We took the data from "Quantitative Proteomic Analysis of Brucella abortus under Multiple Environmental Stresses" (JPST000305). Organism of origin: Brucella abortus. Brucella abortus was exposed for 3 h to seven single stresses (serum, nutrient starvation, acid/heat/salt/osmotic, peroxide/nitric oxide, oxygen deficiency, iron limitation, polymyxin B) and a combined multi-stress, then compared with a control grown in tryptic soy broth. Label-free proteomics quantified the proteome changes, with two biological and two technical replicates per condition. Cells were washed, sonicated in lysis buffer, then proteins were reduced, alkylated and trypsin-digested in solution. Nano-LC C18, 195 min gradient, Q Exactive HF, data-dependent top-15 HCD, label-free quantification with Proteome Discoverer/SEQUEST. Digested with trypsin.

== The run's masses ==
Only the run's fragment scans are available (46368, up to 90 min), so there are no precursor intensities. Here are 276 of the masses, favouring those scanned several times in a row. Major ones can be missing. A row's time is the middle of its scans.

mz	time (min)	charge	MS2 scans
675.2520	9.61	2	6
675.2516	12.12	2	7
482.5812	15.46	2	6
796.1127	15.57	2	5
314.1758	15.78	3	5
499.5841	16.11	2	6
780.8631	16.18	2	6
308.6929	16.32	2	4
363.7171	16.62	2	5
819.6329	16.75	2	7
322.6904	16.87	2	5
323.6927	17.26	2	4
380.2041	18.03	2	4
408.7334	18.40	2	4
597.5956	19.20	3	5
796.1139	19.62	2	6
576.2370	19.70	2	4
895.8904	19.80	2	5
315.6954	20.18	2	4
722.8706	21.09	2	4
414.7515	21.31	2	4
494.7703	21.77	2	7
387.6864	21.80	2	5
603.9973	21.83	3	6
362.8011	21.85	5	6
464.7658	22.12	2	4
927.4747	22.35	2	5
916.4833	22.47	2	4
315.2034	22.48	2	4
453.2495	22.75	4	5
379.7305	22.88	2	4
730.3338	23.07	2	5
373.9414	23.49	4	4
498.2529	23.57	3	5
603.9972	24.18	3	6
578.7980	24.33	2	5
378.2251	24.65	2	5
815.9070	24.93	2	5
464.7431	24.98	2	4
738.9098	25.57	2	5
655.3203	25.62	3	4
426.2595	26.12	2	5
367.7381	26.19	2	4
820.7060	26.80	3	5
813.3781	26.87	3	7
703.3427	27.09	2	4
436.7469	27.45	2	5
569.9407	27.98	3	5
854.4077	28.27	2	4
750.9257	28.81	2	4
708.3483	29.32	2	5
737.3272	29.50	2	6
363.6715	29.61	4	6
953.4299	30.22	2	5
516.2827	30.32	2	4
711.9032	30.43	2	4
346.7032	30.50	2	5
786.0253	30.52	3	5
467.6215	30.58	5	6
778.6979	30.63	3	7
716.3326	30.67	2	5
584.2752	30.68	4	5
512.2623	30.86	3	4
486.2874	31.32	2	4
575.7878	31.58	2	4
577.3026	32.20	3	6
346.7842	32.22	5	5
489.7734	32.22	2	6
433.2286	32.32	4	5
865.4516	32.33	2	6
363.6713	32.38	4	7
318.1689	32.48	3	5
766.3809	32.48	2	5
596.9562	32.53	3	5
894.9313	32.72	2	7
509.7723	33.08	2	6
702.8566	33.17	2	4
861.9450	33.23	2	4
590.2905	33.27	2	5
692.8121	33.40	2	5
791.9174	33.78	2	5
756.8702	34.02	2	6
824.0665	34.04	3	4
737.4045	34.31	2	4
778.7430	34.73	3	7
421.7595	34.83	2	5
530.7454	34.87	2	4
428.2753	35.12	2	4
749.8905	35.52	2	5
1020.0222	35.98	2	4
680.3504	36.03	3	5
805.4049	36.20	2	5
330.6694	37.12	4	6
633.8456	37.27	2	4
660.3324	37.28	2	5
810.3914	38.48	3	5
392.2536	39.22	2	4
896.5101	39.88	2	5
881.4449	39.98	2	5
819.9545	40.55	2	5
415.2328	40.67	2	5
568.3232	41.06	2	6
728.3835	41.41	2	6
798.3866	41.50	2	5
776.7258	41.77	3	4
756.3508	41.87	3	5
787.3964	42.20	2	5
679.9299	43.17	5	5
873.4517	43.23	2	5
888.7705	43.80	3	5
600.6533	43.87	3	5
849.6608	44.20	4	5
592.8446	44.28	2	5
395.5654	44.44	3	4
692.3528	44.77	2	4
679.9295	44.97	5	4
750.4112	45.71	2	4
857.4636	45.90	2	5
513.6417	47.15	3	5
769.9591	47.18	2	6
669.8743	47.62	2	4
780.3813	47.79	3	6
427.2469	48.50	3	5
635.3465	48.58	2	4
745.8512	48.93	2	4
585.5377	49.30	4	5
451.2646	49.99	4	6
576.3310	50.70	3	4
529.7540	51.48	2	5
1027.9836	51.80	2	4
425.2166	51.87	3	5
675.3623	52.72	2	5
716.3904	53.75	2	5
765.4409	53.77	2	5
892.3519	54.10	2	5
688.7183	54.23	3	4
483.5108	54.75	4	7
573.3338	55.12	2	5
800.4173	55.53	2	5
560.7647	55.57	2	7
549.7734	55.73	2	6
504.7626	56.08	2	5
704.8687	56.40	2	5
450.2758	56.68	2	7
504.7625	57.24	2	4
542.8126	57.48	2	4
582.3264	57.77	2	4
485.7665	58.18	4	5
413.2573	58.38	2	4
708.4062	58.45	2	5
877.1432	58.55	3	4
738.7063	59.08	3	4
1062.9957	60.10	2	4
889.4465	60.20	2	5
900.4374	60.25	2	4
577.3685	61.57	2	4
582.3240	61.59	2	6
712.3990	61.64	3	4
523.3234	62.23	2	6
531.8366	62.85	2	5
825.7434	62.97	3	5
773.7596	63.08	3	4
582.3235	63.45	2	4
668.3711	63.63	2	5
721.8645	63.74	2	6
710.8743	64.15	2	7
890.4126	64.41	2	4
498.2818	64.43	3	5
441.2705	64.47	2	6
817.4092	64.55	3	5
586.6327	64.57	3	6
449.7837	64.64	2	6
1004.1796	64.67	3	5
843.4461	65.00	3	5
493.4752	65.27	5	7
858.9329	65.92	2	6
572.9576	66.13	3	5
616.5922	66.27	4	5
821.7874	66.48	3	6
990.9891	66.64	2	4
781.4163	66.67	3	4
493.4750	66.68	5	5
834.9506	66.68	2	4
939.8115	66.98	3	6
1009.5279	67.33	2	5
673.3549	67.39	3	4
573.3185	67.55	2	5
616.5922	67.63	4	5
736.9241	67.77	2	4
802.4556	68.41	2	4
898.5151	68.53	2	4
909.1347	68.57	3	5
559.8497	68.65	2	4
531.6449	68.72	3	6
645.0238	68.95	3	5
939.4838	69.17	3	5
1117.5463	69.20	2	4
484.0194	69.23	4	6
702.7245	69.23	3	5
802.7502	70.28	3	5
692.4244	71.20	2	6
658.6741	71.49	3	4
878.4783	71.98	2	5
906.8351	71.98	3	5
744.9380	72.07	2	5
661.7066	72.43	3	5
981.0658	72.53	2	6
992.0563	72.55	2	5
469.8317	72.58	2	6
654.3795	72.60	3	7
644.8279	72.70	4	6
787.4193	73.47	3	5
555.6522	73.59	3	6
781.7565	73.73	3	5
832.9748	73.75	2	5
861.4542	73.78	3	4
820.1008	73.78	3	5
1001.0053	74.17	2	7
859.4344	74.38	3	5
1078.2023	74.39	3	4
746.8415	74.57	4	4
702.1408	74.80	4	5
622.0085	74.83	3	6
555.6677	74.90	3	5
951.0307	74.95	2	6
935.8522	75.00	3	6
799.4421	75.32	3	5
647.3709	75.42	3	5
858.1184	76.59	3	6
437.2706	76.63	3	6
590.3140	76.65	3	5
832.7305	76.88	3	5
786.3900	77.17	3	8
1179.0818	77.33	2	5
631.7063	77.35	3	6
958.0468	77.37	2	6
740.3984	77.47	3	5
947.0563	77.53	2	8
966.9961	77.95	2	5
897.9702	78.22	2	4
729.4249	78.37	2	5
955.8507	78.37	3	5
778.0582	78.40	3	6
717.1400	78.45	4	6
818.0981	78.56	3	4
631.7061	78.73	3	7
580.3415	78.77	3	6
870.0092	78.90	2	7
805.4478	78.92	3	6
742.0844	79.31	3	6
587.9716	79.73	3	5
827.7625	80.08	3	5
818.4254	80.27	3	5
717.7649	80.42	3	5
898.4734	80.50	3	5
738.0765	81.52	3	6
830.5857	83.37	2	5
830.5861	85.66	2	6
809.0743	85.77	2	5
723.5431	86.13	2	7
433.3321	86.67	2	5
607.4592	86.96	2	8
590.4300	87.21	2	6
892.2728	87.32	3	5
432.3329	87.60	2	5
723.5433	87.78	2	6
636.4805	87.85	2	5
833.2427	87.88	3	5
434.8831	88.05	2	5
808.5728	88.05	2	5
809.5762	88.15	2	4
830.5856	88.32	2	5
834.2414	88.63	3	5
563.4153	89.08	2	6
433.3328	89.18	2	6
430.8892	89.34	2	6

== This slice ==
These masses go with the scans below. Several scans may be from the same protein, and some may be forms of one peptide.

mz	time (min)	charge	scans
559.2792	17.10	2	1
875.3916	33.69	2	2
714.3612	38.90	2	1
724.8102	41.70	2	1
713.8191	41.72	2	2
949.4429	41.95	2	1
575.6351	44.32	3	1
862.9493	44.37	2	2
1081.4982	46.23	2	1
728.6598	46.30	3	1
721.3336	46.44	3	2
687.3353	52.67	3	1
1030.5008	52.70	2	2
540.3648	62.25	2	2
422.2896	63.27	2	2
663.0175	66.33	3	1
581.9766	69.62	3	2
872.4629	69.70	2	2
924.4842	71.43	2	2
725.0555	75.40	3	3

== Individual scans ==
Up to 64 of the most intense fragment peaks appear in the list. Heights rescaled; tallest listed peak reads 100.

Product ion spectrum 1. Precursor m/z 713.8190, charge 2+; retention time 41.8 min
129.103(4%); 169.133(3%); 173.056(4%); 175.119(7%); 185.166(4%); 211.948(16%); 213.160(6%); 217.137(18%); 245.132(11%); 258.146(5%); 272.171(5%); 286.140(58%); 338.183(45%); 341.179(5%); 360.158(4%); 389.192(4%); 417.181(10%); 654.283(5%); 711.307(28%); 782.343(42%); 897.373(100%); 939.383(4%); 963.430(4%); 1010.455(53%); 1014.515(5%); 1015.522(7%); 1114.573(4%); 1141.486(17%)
Suggested sequence: GDIMIDAGNSDYR, secure
Assigned peaks: 173.056: b2, 175.119: y1, 217.137: IM-CO internal, 245.132: IM internal, 258.146: a3, 286.140: b3, 338.183: y2, 360.158: DIM internal, 417.181: b4, 654.283: y5, 711.307: y6, 782.343: y7, 897.373: y8, 1010.455: y9, 1141.486: y10

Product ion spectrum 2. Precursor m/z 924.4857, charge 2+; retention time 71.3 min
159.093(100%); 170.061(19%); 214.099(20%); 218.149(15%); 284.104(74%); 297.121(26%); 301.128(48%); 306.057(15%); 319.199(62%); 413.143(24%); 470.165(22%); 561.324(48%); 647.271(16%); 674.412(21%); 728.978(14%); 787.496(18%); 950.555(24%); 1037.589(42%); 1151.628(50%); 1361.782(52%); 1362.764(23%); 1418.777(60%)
Suggested sequence: WNEGPLNSYLIEITAK, secure
Assigned peaks: 159.093: immonium W, 218.149: y2, 284.104: b2-NH3, 301.128: b2, 319.199: y3, 413.143: b3-NH3, 470.165: b4-NH3, 561.324: y5, 674.412: y6, 787.496: y7, 950.555: y8, 1037.589: y9, 1151.628: y10, 1361.782: y12, 1418.777: y13

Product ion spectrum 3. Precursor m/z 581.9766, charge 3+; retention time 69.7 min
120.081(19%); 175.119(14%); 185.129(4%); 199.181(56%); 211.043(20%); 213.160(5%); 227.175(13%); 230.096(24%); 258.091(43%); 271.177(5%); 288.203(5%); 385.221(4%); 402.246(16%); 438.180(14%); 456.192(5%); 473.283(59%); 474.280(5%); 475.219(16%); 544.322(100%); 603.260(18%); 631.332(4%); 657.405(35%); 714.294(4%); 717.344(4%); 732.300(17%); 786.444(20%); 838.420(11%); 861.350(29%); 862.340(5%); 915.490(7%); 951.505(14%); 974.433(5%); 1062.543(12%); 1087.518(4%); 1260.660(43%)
Suggested sequence: IIPC(cam)PTFEELAANIR, secure
Assigned peaks: 120.081: immonium F, 175.119: y1, 185.129: LA internal, 199.181: a2, 227.175: b2, 230.096: PC(cam)-CO internal, 258.091: PC(cam) internal, 271.177: y2-NH3, 288.203: y2, 385.221: y3-NH3, 402.246: y3, 456.192: PC(cam)PT internal, 473.283: y4, 475.219: PTFE internal, 544.322: y5, 603.260: PC(cam)PTF internal, 657.405: y6, 717.344: PTFEEL internal, 732.300: PC(cam)PTFE internal, 786.444: y7, 915.490: y8, 1087.518: b9, 1260.660: y11

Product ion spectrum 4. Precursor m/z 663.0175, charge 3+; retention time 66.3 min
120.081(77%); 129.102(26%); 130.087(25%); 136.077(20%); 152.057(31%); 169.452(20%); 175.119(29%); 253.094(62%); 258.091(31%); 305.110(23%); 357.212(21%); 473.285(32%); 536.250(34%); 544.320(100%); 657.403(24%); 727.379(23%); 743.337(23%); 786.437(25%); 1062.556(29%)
Relative to scan 3, the neutral mass is about 243.12 Da heavier. The peaks in common include that scan's y1, y4, y5 and y6.
Suggested sequence: DKIIPC(cam)PTFEELAANIR, secure
Assigned peaks: 120.081: immonium F, 175.119: y1, 258.091: PC(cam) internal, 357.212: b3, 473.285: y4, 544.320: y5, 657.403: y6, 727.379: b6, 1062.556: y9

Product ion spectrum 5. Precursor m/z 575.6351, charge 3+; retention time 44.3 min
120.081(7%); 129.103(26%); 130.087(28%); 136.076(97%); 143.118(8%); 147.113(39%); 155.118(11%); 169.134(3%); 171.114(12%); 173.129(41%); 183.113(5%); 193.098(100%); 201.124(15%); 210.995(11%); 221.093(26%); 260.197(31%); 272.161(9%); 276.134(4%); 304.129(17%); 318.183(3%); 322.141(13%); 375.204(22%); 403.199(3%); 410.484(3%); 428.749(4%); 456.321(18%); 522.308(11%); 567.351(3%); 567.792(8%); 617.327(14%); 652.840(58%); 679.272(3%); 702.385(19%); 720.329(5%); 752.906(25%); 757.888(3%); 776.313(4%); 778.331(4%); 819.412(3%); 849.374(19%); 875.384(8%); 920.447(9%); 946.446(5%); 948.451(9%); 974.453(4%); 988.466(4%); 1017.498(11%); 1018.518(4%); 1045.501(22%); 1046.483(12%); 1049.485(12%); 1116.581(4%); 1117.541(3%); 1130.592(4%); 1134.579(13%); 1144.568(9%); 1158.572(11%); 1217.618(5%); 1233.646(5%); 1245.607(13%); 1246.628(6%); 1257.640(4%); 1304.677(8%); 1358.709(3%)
Suggested sequence: GYTVAVYDRDEPVLK, secure
Assigned peaks: 129.103: y1-H2O, 130.087: y1-NH3, 136.076: immonium Y, 143.118: VA-CO internal, 147.113: y1, 171.114: VA internal, 173.129: TV-CO internal, 183.113: TV-H2O internal, 193.098: a2, 201.124: TV internal, 221.093: b2, 260.197: y2, 272.161: TVA internal, 304.129: b3-H2O, 322.141: b3, 403.199: b4-H2O, 428.749: y7^2+, 456.321: y4, 567.351: y5-H2O, 567.792: y9^2+, 617.327: y10^2+, 652.840: y11^2+, 702.385: y12^2+, 752.906: y13^2+, 1116.581: y9-H2O, 1117.541: y9-NH3, 1134.579: y9, 1233.646: y10, 1304.677: y11

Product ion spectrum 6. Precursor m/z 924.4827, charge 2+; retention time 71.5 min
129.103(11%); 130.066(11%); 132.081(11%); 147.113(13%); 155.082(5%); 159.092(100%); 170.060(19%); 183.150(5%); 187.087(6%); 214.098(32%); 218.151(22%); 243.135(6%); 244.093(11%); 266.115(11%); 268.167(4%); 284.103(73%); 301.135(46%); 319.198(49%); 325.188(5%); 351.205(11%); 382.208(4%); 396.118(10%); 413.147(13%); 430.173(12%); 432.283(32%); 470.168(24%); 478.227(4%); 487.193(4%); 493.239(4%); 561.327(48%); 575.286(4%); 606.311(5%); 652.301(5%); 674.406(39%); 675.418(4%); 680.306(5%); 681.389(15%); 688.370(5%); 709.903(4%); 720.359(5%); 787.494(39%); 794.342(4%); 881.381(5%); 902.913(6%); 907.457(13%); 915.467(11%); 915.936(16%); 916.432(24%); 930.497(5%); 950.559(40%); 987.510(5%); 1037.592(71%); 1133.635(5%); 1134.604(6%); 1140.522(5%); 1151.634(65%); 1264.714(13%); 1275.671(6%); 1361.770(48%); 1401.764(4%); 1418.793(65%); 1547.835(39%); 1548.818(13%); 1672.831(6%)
The same precursor as scan 2 and at about the same time. The peaks in common include scan 2's y5, y6, y7, y8, y9, y10, y12 and y13.
Suggested sequence: WNEGPLNSYLIEITAK, secure
Assigned peaks: 129.103: y1-H2O, 147.113: y1, 155.082: GP internal, 159.092: immonium W, 218.151: y2, 243.135: IE internal, 244.093: NE internal, 268.167: GPL internal, 284.103: b2-NH3, 319.198: y3, 325.188: PLN internal, 382.208: GPLN internal, 413.147: b3-NH3, 430.173: b3, 432.283: y4, 470.168: b4-NH3, 478.227: LNSY internal, 487.193: b4, 561.327: y5, 575.286: PLNSY internal, 674.406: y6, 680.306: b6-NH3, 681.389: y12^2+, 688.370: PLNSYL internal, 709.903: y13^2+, 787.494: y7, 794.342: b7-NH3, 881.381: b8-NH3, 950.559: y8, 1037.592: y9, 1134.604: y10-NH3, 1151.634: y10, 1264.714: y11, 1361.770: y12, 1401.764: y13-NH3, 1418.793: y13, 1547.835: y14

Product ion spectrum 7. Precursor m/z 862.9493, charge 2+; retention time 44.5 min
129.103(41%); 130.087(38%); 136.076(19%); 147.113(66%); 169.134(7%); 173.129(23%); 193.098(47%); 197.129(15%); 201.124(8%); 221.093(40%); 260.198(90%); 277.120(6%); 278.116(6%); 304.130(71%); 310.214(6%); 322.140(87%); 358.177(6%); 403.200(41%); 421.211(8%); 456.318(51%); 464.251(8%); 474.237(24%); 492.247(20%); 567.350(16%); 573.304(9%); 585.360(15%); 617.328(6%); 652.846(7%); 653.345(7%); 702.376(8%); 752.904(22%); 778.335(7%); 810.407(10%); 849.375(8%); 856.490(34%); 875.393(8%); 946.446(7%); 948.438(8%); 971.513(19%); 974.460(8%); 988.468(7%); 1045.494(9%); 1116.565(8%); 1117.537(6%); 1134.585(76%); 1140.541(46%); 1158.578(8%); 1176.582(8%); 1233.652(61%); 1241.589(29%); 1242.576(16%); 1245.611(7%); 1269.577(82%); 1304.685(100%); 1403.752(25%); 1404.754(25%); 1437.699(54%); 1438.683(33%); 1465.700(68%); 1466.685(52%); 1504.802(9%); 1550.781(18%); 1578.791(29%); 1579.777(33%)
Same neutral mass as scan 5, in a different charge state and at about the same time. The peaks in common include scan 5's y4, y9, y10, y10^2+, y11, y11^2+, y12^2+ and y13^2+.
Suggested sequence: GYTVAVYDRDEPVLK, secure
Assigned peaks: 129.103: y1-H2O, 130.087: y1-NH3, 136.076: immonium Y, 147.113: y1, 169.134: PV-CO internal, 173.129: TV-CO internal, 193.098: a2, 197.129: PV internal, 201.124: TV internal, 221.093: b2, 260.198: y2, 304.130: b3-H2O, 310.214: PVL internal, 322.140: b3, 403.200: b4-H2O, 421.211: b4, 456.318: y4, 464.251: a5, 474.237: b5-H2O, 492.247: b5, 567.350: y5-H2O, 573.304: b6-H2O, 585.360: y5, 617.328: y10^2+, 652.846: y11^2+, 653.345: y11^2+ iso1, 702.376: y12^2+, 752.904: y13^2+, 856.490: y7, 971.513: y8, 1116.565: y9-H2O, 1134.585: y9, 1140.541: b10, 1233.652: y10, 1241.589: a11, 1269.577: b11, 1304.685: y11, 1403.752: y12, 1404.754: y12 iso1, 1437.699: a13, 1465.700: b13, 1504.802: y13, 1550.781: a14, 1578.791: b14

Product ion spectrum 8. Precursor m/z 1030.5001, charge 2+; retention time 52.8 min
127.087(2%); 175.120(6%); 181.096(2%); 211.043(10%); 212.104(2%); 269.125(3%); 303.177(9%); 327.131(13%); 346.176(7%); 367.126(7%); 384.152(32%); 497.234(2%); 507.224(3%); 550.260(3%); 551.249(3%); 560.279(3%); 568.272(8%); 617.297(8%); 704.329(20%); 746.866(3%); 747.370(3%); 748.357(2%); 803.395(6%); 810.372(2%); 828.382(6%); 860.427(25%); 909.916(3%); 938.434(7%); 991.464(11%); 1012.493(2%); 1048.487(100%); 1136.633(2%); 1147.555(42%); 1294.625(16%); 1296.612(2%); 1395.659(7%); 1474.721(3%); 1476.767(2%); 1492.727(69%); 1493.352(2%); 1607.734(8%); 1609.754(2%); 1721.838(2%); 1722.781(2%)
Suggested sequence: ALGPNDPTFVGMGVSGGAEGAR, secure
Assigned peaks: 175.120: y1, 212.104: PN internal, 269.125: GPN internal, 303.177: y3, 327.131: PND internal, 346.176: PTF internal, 384.152: GPND internal, 550.260: b6-H2O, 551.249: b6-NH3, 560.279: y6, 568.272: b6, 617.297: y7, 704.329: y8, 746.866: y16^2+, 747.370: y16^2+ iso1, 748.357: b8-H2O, 803.395: y9, 860.427: y10, 909.916: y19^2+, 938.434: y20^2+, 991.464: y11, 1012.493: b10, 1048.487: y12, 1147.555: y13, 1294.625: y14, 1395.659: y15, 1474.721: y16-H2O, 1492.727: y16, 1607.734: y17

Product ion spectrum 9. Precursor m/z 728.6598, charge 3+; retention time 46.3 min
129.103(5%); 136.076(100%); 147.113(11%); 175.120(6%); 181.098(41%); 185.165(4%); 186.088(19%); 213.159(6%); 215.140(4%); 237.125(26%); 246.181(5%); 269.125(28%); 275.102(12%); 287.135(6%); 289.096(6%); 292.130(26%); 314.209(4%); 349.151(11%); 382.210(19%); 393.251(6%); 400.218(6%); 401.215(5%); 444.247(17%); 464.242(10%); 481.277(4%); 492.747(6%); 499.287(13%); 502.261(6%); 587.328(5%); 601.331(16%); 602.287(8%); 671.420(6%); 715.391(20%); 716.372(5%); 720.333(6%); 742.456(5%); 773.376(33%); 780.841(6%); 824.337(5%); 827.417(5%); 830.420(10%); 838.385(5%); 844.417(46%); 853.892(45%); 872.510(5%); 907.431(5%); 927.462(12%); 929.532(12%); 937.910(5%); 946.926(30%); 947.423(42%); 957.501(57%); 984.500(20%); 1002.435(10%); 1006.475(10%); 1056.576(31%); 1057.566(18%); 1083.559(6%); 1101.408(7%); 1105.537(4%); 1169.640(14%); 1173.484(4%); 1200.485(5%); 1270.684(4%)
Suggested sequence: YQGEPC(cam)C(cam)ALVGPDGAGHFVK plus a sodium ion in place of a proton (+21.982 Da), site not determined, probable
Assigned peaks: 129.103: y1-H2O, 136.076: immonium Y, 147.113: y1, 186.088: GAG internal, 246.181: y2, 275.102: b2-NH3, 292.130: b2, 349.151: b3, 393.251: y3, 464.242: y9^2+, 492.747: y10^2+, 587.328: y5, 715.391: y7, 830.420: y8, 927.462: y9, 937.910: y18-H2O^2+, 946.926: y18^2+, 947.423: y18^2+ iso1, 984.500: y10, 1002.435: y19-NH3^2+, 1083.559: y11, 1101.408: b9, 1200.485: b10

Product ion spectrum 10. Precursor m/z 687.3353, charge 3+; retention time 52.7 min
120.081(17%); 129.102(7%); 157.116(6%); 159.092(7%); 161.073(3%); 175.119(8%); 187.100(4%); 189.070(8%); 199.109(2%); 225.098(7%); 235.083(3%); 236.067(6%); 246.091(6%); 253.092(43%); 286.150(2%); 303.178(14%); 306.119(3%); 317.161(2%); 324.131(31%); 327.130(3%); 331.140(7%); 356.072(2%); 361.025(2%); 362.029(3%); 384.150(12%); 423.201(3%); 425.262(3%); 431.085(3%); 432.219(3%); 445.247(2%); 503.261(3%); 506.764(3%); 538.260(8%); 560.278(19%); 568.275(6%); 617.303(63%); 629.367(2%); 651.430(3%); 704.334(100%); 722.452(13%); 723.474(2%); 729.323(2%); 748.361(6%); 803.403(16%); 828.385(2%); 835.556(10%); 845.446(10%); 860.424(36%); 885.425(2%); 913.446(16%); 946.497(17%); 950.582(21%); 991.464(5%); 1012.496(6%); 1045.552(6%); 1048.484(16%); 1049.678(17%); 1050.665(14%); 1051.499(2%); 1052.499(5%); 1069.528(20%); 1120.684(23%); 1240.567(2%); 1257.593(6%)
Same neutral mass as scan 8, at another charge and at about the same time. The peaks in common include that scan's y3, y6, y7, y8, y9, y10, y11 and y12.
Suggested sequence: ALGPNDPTFVGMGVSGGAEGAR, secure
Assigned peaks: 120.081: immonium F, 161.073: GM-CO internal, 175.119: y1, 189.070: GM internal, 199.109: PT internal, 246.091: GMG internal, 286.150: y3-NH3, 303.178: y3, 327.130: PND internal, 384.150: GPND internal, 432.219: y4, 445.247: PTFV internal, 503.261: y5, 560.278: y6, 568.275: b6, 617.303: y7, 704.334: y8, 748.361: b8-H2O, 803.403: y9, 860.424: y10, 913.446: b9, 991.464: y11, 1012.496: b10, 1048.484: y12, 1052.499: b11-NH3, 1069.528: b11, 1240.567: b13-NH3, 1257.593: b13
Probably mixed in: DHAVDIALLHLR, 2+, precursor 686.89. Ions: 253.092: b2, 324.131: b3, 423.201: b4, 425.262: y3, 651.430: y5, 835.556: y7, 950.582: y8, 1120.684: y10

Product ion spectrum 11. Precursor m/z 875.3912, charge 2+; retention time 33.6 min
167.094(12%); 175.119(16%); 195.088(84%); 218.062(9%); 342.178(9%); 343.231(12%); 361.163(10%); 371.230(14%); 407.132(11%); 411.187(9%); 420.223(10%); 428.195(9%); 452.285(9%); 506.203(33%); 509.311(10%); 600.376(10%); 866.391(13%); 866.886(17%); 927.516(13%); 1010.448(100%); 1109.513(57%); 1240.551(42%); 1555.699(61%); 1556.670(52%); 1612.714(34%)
Suggested sequence: HGPSMMVGGTEQAYER, probable
Assigned peaks: 167.094: a2, 175.119: y1, 195.088: b2, 361.163: b4-H2O, 866.391: precursor-H2O^2+, 866.886: precursor-NH3^2+, 1010.448: y9, 1109.513: y10, 1240.551: y11, 1555.699: y14, 1612.714: y15

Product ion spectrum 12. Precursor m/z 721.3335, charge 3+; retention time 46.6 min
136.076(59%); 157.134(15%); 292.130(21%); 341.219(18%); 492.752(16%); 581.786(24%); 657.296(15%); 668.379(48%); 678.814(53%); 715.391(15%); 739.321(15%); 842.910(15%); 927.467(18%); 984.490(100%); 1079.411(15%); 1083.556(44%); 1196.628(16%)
Against scan 9, the neutral mass is about 21.98 Da lighter. Shared peaks include scan 9's b2, y7, y9, y10, y10^2+ and y11. Shifted by that mass: scan 9's b9 to 1079.411.
Suggested sequence: YQGEPC(cam)C(cam)ALVGPDGAGHFVK, probable
Assigned peaks: 136.076: immonium Y, 292.130: b2, 341.219: ALVG internal, 492.752: y10^2+, 715.391: y7, 842.910: y16^2+, 927.467: y9, 984.490: y10, 1079.411: b9, 1083.556: y11, 1196.628: y12

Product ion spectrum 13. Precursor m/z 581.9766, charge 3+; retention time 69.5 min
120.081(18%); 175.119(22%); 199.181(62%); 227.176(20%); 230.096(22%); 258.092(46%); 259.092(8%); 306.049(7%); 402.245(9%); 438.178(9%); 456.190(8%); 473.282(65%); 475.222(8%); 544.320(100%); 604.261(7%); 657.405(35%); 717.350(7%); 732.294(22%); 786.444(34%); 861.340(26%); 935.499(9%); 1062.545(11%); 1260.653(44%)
Same precursor as scan 3 and at about the same time. Recurring here: scan 3's b2, y1, y3, y4, y5, y6, y7 and y11.
Suggested sequence: IIPC(cam)PTFEELAANIR, secure
Assigned peaks: 120.081: immonium F, 175.119: y1, 199.181: a2, 227.176: b2, 230.096: PC(cam)-CO internal, 258.092: PC(cam) internal, 259.092: EE internal, 402.245: y3, 456.190: PC(cam)PT internal, 473.282: y4, 475.222: PTFE internal, 544.320: y5, 604.261: PTFEE internal, 657.405: y6, 786.444: y7, 1062.545: y9, 1260.653: y11

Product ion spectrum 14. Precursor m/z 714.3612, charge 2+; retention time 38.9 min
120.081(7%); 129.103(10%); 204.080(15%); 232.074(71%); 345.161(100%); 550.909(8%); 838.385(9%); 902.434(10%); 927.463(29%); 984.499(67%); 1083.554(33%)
Against scan 12, this peptide measures about 734.27 Da lighter. The peaks in common include scan 12's y9, y10 and y11.
Suggested sequence: C(cam)ALVGPDGAGHFVK, probable
Assigned peaks: 120.081: immonium F, 129.103: y1-H2O, 204.080: a2, 232.074: b2, 345.161: b3, 927.463: y9, 984.499: y10, 1083.554: y11

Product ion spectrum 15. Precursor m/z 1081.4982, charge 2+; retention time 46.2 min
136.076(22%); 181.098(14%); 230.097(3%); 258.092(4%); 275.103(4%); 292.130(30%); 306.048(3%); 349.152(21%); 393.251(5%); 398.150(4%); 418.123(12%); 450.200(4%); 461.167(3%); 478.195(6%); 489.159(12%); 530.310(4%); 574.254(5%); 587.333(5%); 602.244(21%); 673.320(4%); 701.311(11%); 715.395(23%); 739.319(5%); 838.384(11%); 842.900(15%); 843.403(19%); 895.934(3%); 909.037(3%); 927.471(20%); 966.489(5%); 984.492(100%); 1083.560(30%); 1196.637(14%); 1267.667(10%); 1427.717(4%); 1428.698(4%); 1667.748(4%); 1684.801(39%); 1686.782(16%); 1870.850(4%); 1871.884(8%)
The same neutral mass as scan 12, at another charge and at about the same time. Shared peaks include scan 12's b2, y7, y9, y10, y11, y12 and y16^2+.
Suggested sequence: YQGEPC(cam)C(cam)ALVGPDGAGHFVK, secure
Assigned peaks: 136.076: immonium Y, 230.097: PC(cam)-CO internal, 258.092: PC(cam) internal, 275.103: b2-NH3, 292.130: b2, 349.152: b3, 393.251: y3, 418.123: PC(cam)C(cam) internal, 450.200: a4, 461.167: b4-NH3, 478.195: b4, 489.159: PC(cam)C(cam)A internal, 530.310: y4, 587.333: y5, 602.244: PC(cam)C(cam)AL internal, 701.311: PC(cam)C(cam)ALV internal, 715.395: y7, 842.900: y16^2+, 843.403: y16^2+ iso1, 927.471: y9, 966.489: y10-H2O, 984.492: y10, 1083.560: y11, 1196.637: y12, 1427.717: y14, 1684.801: y16, 1870.850: y18

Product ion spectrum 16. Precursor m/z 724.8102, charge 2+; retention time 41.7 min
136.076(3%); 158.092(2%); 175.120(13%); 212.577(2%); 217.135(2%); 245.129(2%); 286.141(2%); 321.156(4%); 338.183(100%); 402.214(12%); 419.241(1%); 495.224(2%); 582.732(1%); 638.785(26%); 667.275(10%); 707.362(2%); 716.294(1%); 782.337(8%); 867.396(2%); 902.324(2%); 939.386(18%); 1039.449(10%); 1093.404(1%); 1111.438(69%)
Suggested sequence: GDIMIDAGNSDYR plus a sodium ion in place of a proton (+21.982 Da), site not determined, uncertain
Assigned peaks: 136.076: immonium Y, 158.092: y1-NH3, 175.120: y1, 286.141: b3, 321.156: y2-NH3, 338.183: y2, 495.224: IMID(na) internal, 638.785: y11^2+, 667.275: b6, 716.294: precursor-NH3^2+, 782.337: y7, 902.324: y8-NH3, 1111.438: b11

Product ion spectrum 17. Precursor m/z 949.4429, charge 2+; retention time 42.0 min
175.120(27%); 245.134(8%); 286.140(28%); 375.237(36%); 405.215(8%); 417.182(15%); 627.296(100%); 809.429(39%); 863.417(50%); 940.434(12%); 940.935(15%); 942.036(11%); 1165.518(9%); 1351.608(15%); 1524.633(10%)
Against scan 1, this peptide measures about 471.25 Da heavier. The peaks in common include that scan's b3, b4 and y1. Moved by the same mass: that scan's y2 to 809.429 (y6 here).
Suggested sequence: GDIMIDAGNSDYRDTVR, probable
Assigned peaks: 175.120: y1, 245.134: IM internal, 286.140: b3, 375.237: y3, 417.182: b4, 627.296: y11^2+, 809.429: y6, 863.417: y15^2+, 940.434: precursor-H2O^2+, 940.935: precursor-NH3^2+, 1165.518: y10-NH3, 1351.608: y12-NH3

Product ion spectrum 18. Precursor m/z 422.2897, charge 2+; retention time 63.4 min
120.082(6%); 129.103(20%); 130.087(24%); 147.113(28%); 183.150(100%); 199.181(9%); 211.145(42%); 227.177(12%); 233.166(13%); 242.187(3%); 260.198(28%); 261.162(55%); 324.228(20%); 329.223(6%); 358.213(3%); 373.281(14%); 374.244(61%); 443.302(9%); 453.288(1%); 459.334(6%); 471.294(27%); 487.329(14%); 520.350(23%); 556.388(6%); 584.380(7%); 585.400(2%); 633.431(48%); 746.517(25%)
Suggested sequence: PIIFLIK, secure
Assigned peaks: 120.082: immonium F, 129.103: y1-H2O, 130.087: y1-NH3, 147.113: y1, 183.150: a2, 199.181: II-CO internal, 211.145: b2, 227.177: II internal, 233.166: IF-CO internal, 242.187: y2-H2O, 260.198: y2, 261.162: IF internal, 324.228: b3, 373.281: y3, 374.244: IIF internal, 443.302: a4, 453.288: b4-H2O, 471.294: b4, 487.329: IIFL internal, 520.350: y4, 556.388: a5, 584.380: b5, 633.431: y5, 746.517: y6

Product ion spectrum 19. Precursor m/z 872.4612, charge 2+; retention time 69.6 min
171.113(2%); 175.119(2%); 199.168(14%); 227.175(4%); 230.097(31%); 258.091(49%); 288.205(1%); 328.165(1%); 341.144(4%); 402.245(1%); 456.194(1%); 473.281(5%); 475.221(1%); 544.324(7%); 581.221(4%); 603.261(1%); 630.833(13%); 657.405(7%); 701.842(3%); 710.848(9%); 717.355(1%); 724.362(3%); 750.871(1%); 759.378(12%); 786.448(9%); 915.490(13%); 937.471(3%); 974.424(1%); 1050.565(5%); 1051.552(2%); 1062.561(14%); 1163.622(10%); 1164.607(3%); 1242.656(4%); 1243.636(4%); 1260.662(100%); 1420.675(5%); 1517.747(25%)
The same neutral mass as scan 3, in a different charge state and at about the same time. Shared peaks include that scan's y2, y3, y4, y5, y6, y7, y8 and y11.
Suggested sequence: IIPC(cam)PTFEELAANIR, secure
Assigned peaks: 175.119: y1, 227.175: b2, 230.097: PC(cam)-CO internal, 258.091: PC(cam) internal, 288.205: y2, 402.245: y3, 456.194: PC(cam)PT internal, 473.281: y4, 475.221: PTFE internal, 544.324: y5, 603.261: PC(cam)PTF internal, 630.833: y11^2+, 657.405: y6, 701.842: y12-H2O^2+, 710.848: y12^2+, 750.871: y13-NH3^2+, 759.378: y13^2+, 786.448: y7, 915.490: y8, 1062.561: y9, 1163.622: y10, 1242.656: y11-H2O, 1243.636: y11-NH3, 1260.662: y11, 1420.675: y12, 1517.747: y13

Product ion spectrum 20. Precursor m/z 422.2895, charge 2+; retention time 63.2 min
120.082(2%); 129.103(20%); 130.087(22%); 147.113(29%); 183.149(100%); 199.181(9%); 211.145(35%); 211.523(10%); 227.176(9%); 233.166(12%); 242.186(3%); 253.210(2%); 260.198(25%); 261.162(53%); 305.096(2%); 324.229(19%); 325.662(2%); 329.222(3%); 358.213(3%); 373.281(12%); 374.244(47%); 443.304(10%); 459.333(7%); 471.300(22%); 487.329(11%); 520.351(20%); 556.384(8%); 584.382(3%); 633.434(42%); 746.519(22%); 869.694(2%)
The same precursor as scan 18 and at about the same time. The peaks in common include scan 18's b4, b5, y1, y2, y3, y4, y5 and y6.
Suggested sequence: PIIFLIK, secure
Assigned peaks: 120.082: immonium F, 129.103: y1-H2O, 130.087: y1-NH3, 147.113: y1, 183.149: a2, 199.181: II-CO internal, 211.145: b2, 227.176: II internal, 233.166: IF-CO internal, 242.186: y2-H2O, 260.198: y2, 261.162: IF internal, 324.229: b3, 373.281: y3, 374.244: IIF internal, 443.304: a4, 471.300: b4, 487.329: IIFL internal, 520.351: y4, 556.384: a5, 584.382: b5, 633.434: y5, 746.519: y6

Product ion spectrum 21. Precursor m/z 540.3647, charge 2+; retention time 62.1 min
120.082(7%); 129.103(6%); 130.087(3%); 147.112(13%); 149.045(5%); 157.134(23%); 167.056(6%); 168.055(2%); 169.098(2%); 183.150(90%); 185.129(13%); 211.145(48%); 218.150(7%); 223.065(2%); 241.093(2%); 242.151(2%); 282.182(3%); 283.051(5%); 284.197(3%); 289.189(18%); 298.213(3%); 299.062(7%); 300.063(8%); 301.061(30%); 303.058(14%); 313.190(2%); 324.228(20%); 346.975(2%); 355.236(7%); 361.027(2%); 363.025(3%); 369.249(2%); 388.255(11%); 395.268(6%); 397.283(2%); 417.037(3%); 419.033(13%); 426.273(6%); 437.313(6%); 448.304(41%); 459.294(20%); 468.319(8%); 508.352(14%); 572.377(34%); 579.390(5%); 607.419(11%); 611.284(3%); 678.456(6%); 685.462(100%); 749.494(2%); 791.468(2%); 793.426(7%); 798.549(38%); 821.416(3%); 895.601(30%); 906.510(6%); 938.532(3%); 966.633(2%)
Suggested sequence: IAPILLAVAAK, secure
Assigned peaks: 129.103: y1-H2O, 130.087: y1-NH3, 147.112: y1, 157.134: a2, 169.098: AP internal, 183.150: PI-CO internal, 185.129: b2, 211.145: PI internal, 218.150: y2, 242.151: AVA internal, 282.182: b3, 284.197: LAV internal, 289.189: y3, 298.213: LLA internal, 313.190: AVAA internal, 324.228: PIL internal, 355.236: LAVA internal, 388.255: y4, 395.268: b4, 397.283: LLAV internal, 437.313: PILL internal, 448.304: y9^2+, 459.294: y5, 508.352: b5, 572.377: y6, 607.419: PILLAV internal, 685.462: y7, 798.549: y8, 895.601: y9, 966.633: y10

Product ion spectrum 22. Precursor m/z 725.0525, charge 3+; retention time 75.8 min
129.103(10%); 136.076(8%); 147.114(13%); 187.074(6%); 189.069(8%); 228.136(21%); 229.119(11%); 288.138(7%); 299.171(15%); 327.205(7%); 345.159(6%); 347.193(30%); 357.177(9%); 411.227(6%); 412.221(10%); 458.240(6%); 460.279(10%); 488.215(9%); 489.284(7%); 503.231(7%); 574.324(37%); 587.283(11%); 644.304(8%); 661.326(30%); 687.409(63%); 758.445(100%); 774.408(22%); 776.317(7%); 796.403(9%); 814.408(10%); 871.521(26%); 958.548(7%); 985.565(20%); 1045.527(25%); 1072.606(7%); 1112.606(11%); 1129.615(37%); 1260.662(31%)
Suggested sequence: ADIGMVGLGVMGSNLALNIAEK, secure
Assigned peaks: 129.103: y1-H2O, 147.114: y1, 187.074: b2, 189.069: GM internal, 228.136: NL internal, 229.119: DI internal, 288.138: GMV internal, 299.171: NLA internal, 327.205: VGLG internal, 345.159: GMVG internal, 347.193: y3, 357.177: b4, 460.279: y4, 488.215: b5, 574.324: y5, 587.283: b6, 644.304: b7, 687.409: y6, 758.445: y7, 796.403: b9-H2O, 814.408: b9, 871.521: y8, 985.565: y9, 1072.606: y10, 1112.606: y11-NH3, 1129.615: y11, 1260.662: y12

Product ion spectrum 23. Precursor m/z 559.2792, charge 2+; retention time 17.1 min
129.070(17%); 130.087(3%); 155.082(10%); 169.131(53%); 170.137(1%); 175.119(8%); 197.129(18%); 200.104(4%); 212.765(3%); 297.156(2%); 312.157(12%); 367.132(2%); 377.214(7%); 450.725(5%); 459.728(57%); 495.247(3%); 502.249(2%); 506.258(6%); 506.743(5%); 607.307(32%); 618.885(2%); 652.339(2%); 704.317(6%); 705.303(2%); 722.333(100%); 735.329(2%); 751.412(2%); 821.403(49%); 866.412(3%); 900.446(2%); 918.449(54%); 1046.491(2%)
Suggested sequence: AGAPVDTETTR, secure
Assigned peaks: 175.119: y1, 197.129: PV internal, 200.104: b3, 297.156: b4, 312.157: PVD internal, 377.214: y3, 450.725: y8-H2O^2+, 459.728: y8^2+, 495.247: y9^2+, 506.258: y4, 607.307: y5, 704.317: y6-H2O, 705.303: y6-NH3, 722.333: y6, 821.403: y7, 900.446: y8-H2O, 918.449: y8

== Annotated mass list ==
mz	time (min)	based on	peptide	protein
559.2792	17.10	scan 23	AGAPVDTETTR	gnd
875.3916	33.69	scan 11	HGPSMMVGGTEQAYER	gnd
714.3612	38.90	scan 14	C(cam)ALVGPDGAGHFVK	gnd
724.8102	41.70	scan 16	GDIMIDAGNSDYR plus a sodium ion in place of a proton (+21.982 Da), site not determined (only a guess)	gnd, if the peptide is right
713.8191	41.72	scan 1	GDIMIDAGNSDYR	gnd
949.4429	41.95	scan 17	GDIMIDAGNSDYRDTVR	gnd
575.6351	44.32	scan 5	GYTVAVYDRDEPVLK	gnd
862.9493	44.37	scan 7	GYTVAVYDRDEPVLK	gnd
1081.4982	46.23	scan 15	YQGEPC(cam)C(cam)ALVGPDGAGHFVK	gnd
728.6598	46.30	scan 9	YQGEPC(cam)C(cam)ALVGPDGAGHFVK + a sodium ion in place of a proton (+21.982 Da) (site open)	gnd
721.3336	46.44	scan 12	YQGEPC(cam)C(cam)ALVGPDGAGHFVK	gnd
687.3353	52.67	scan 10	ALGPNDPTFVGMGVSGGAEGAR	gnd
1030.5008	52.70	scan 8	ALGPNDPTFVGMGVSGGAEGAR	gnd
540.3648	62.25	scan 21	IAPILLAVAAK	gnd
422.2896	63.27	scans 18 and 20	PIIFLIK	gnd
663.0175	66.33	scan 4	DKIIPC(cam)PTFEELAANIR	gnd
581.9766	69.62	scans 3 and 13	IIPC(cam)PTFEELAANIR	gnd
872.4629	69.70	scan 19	IIPC(cam)PTFEELAANIR	gnd
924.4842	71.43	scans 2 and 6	WNEGPLNSYLIEITAK	gnd
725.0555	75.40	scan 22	ADIGMVGLGVMGSNLALNIAEK	gnd

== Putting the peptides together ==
- Scans 1, 2, 3, 4, 5, 6, 7, 8, 9, 10, 11, 12, 13, 14, 15, 17, 18, 19, 20, 21, 22 and 23: 14 peptides of 6-phosphogluconate dehydrogenase, decarboxylating (gnd, Q579X5). These scans cover residues 4-40, 51-67, 71-88, 96-112, 116-184 and 223-238 of its 469 residues. Scan 16 may belong here too.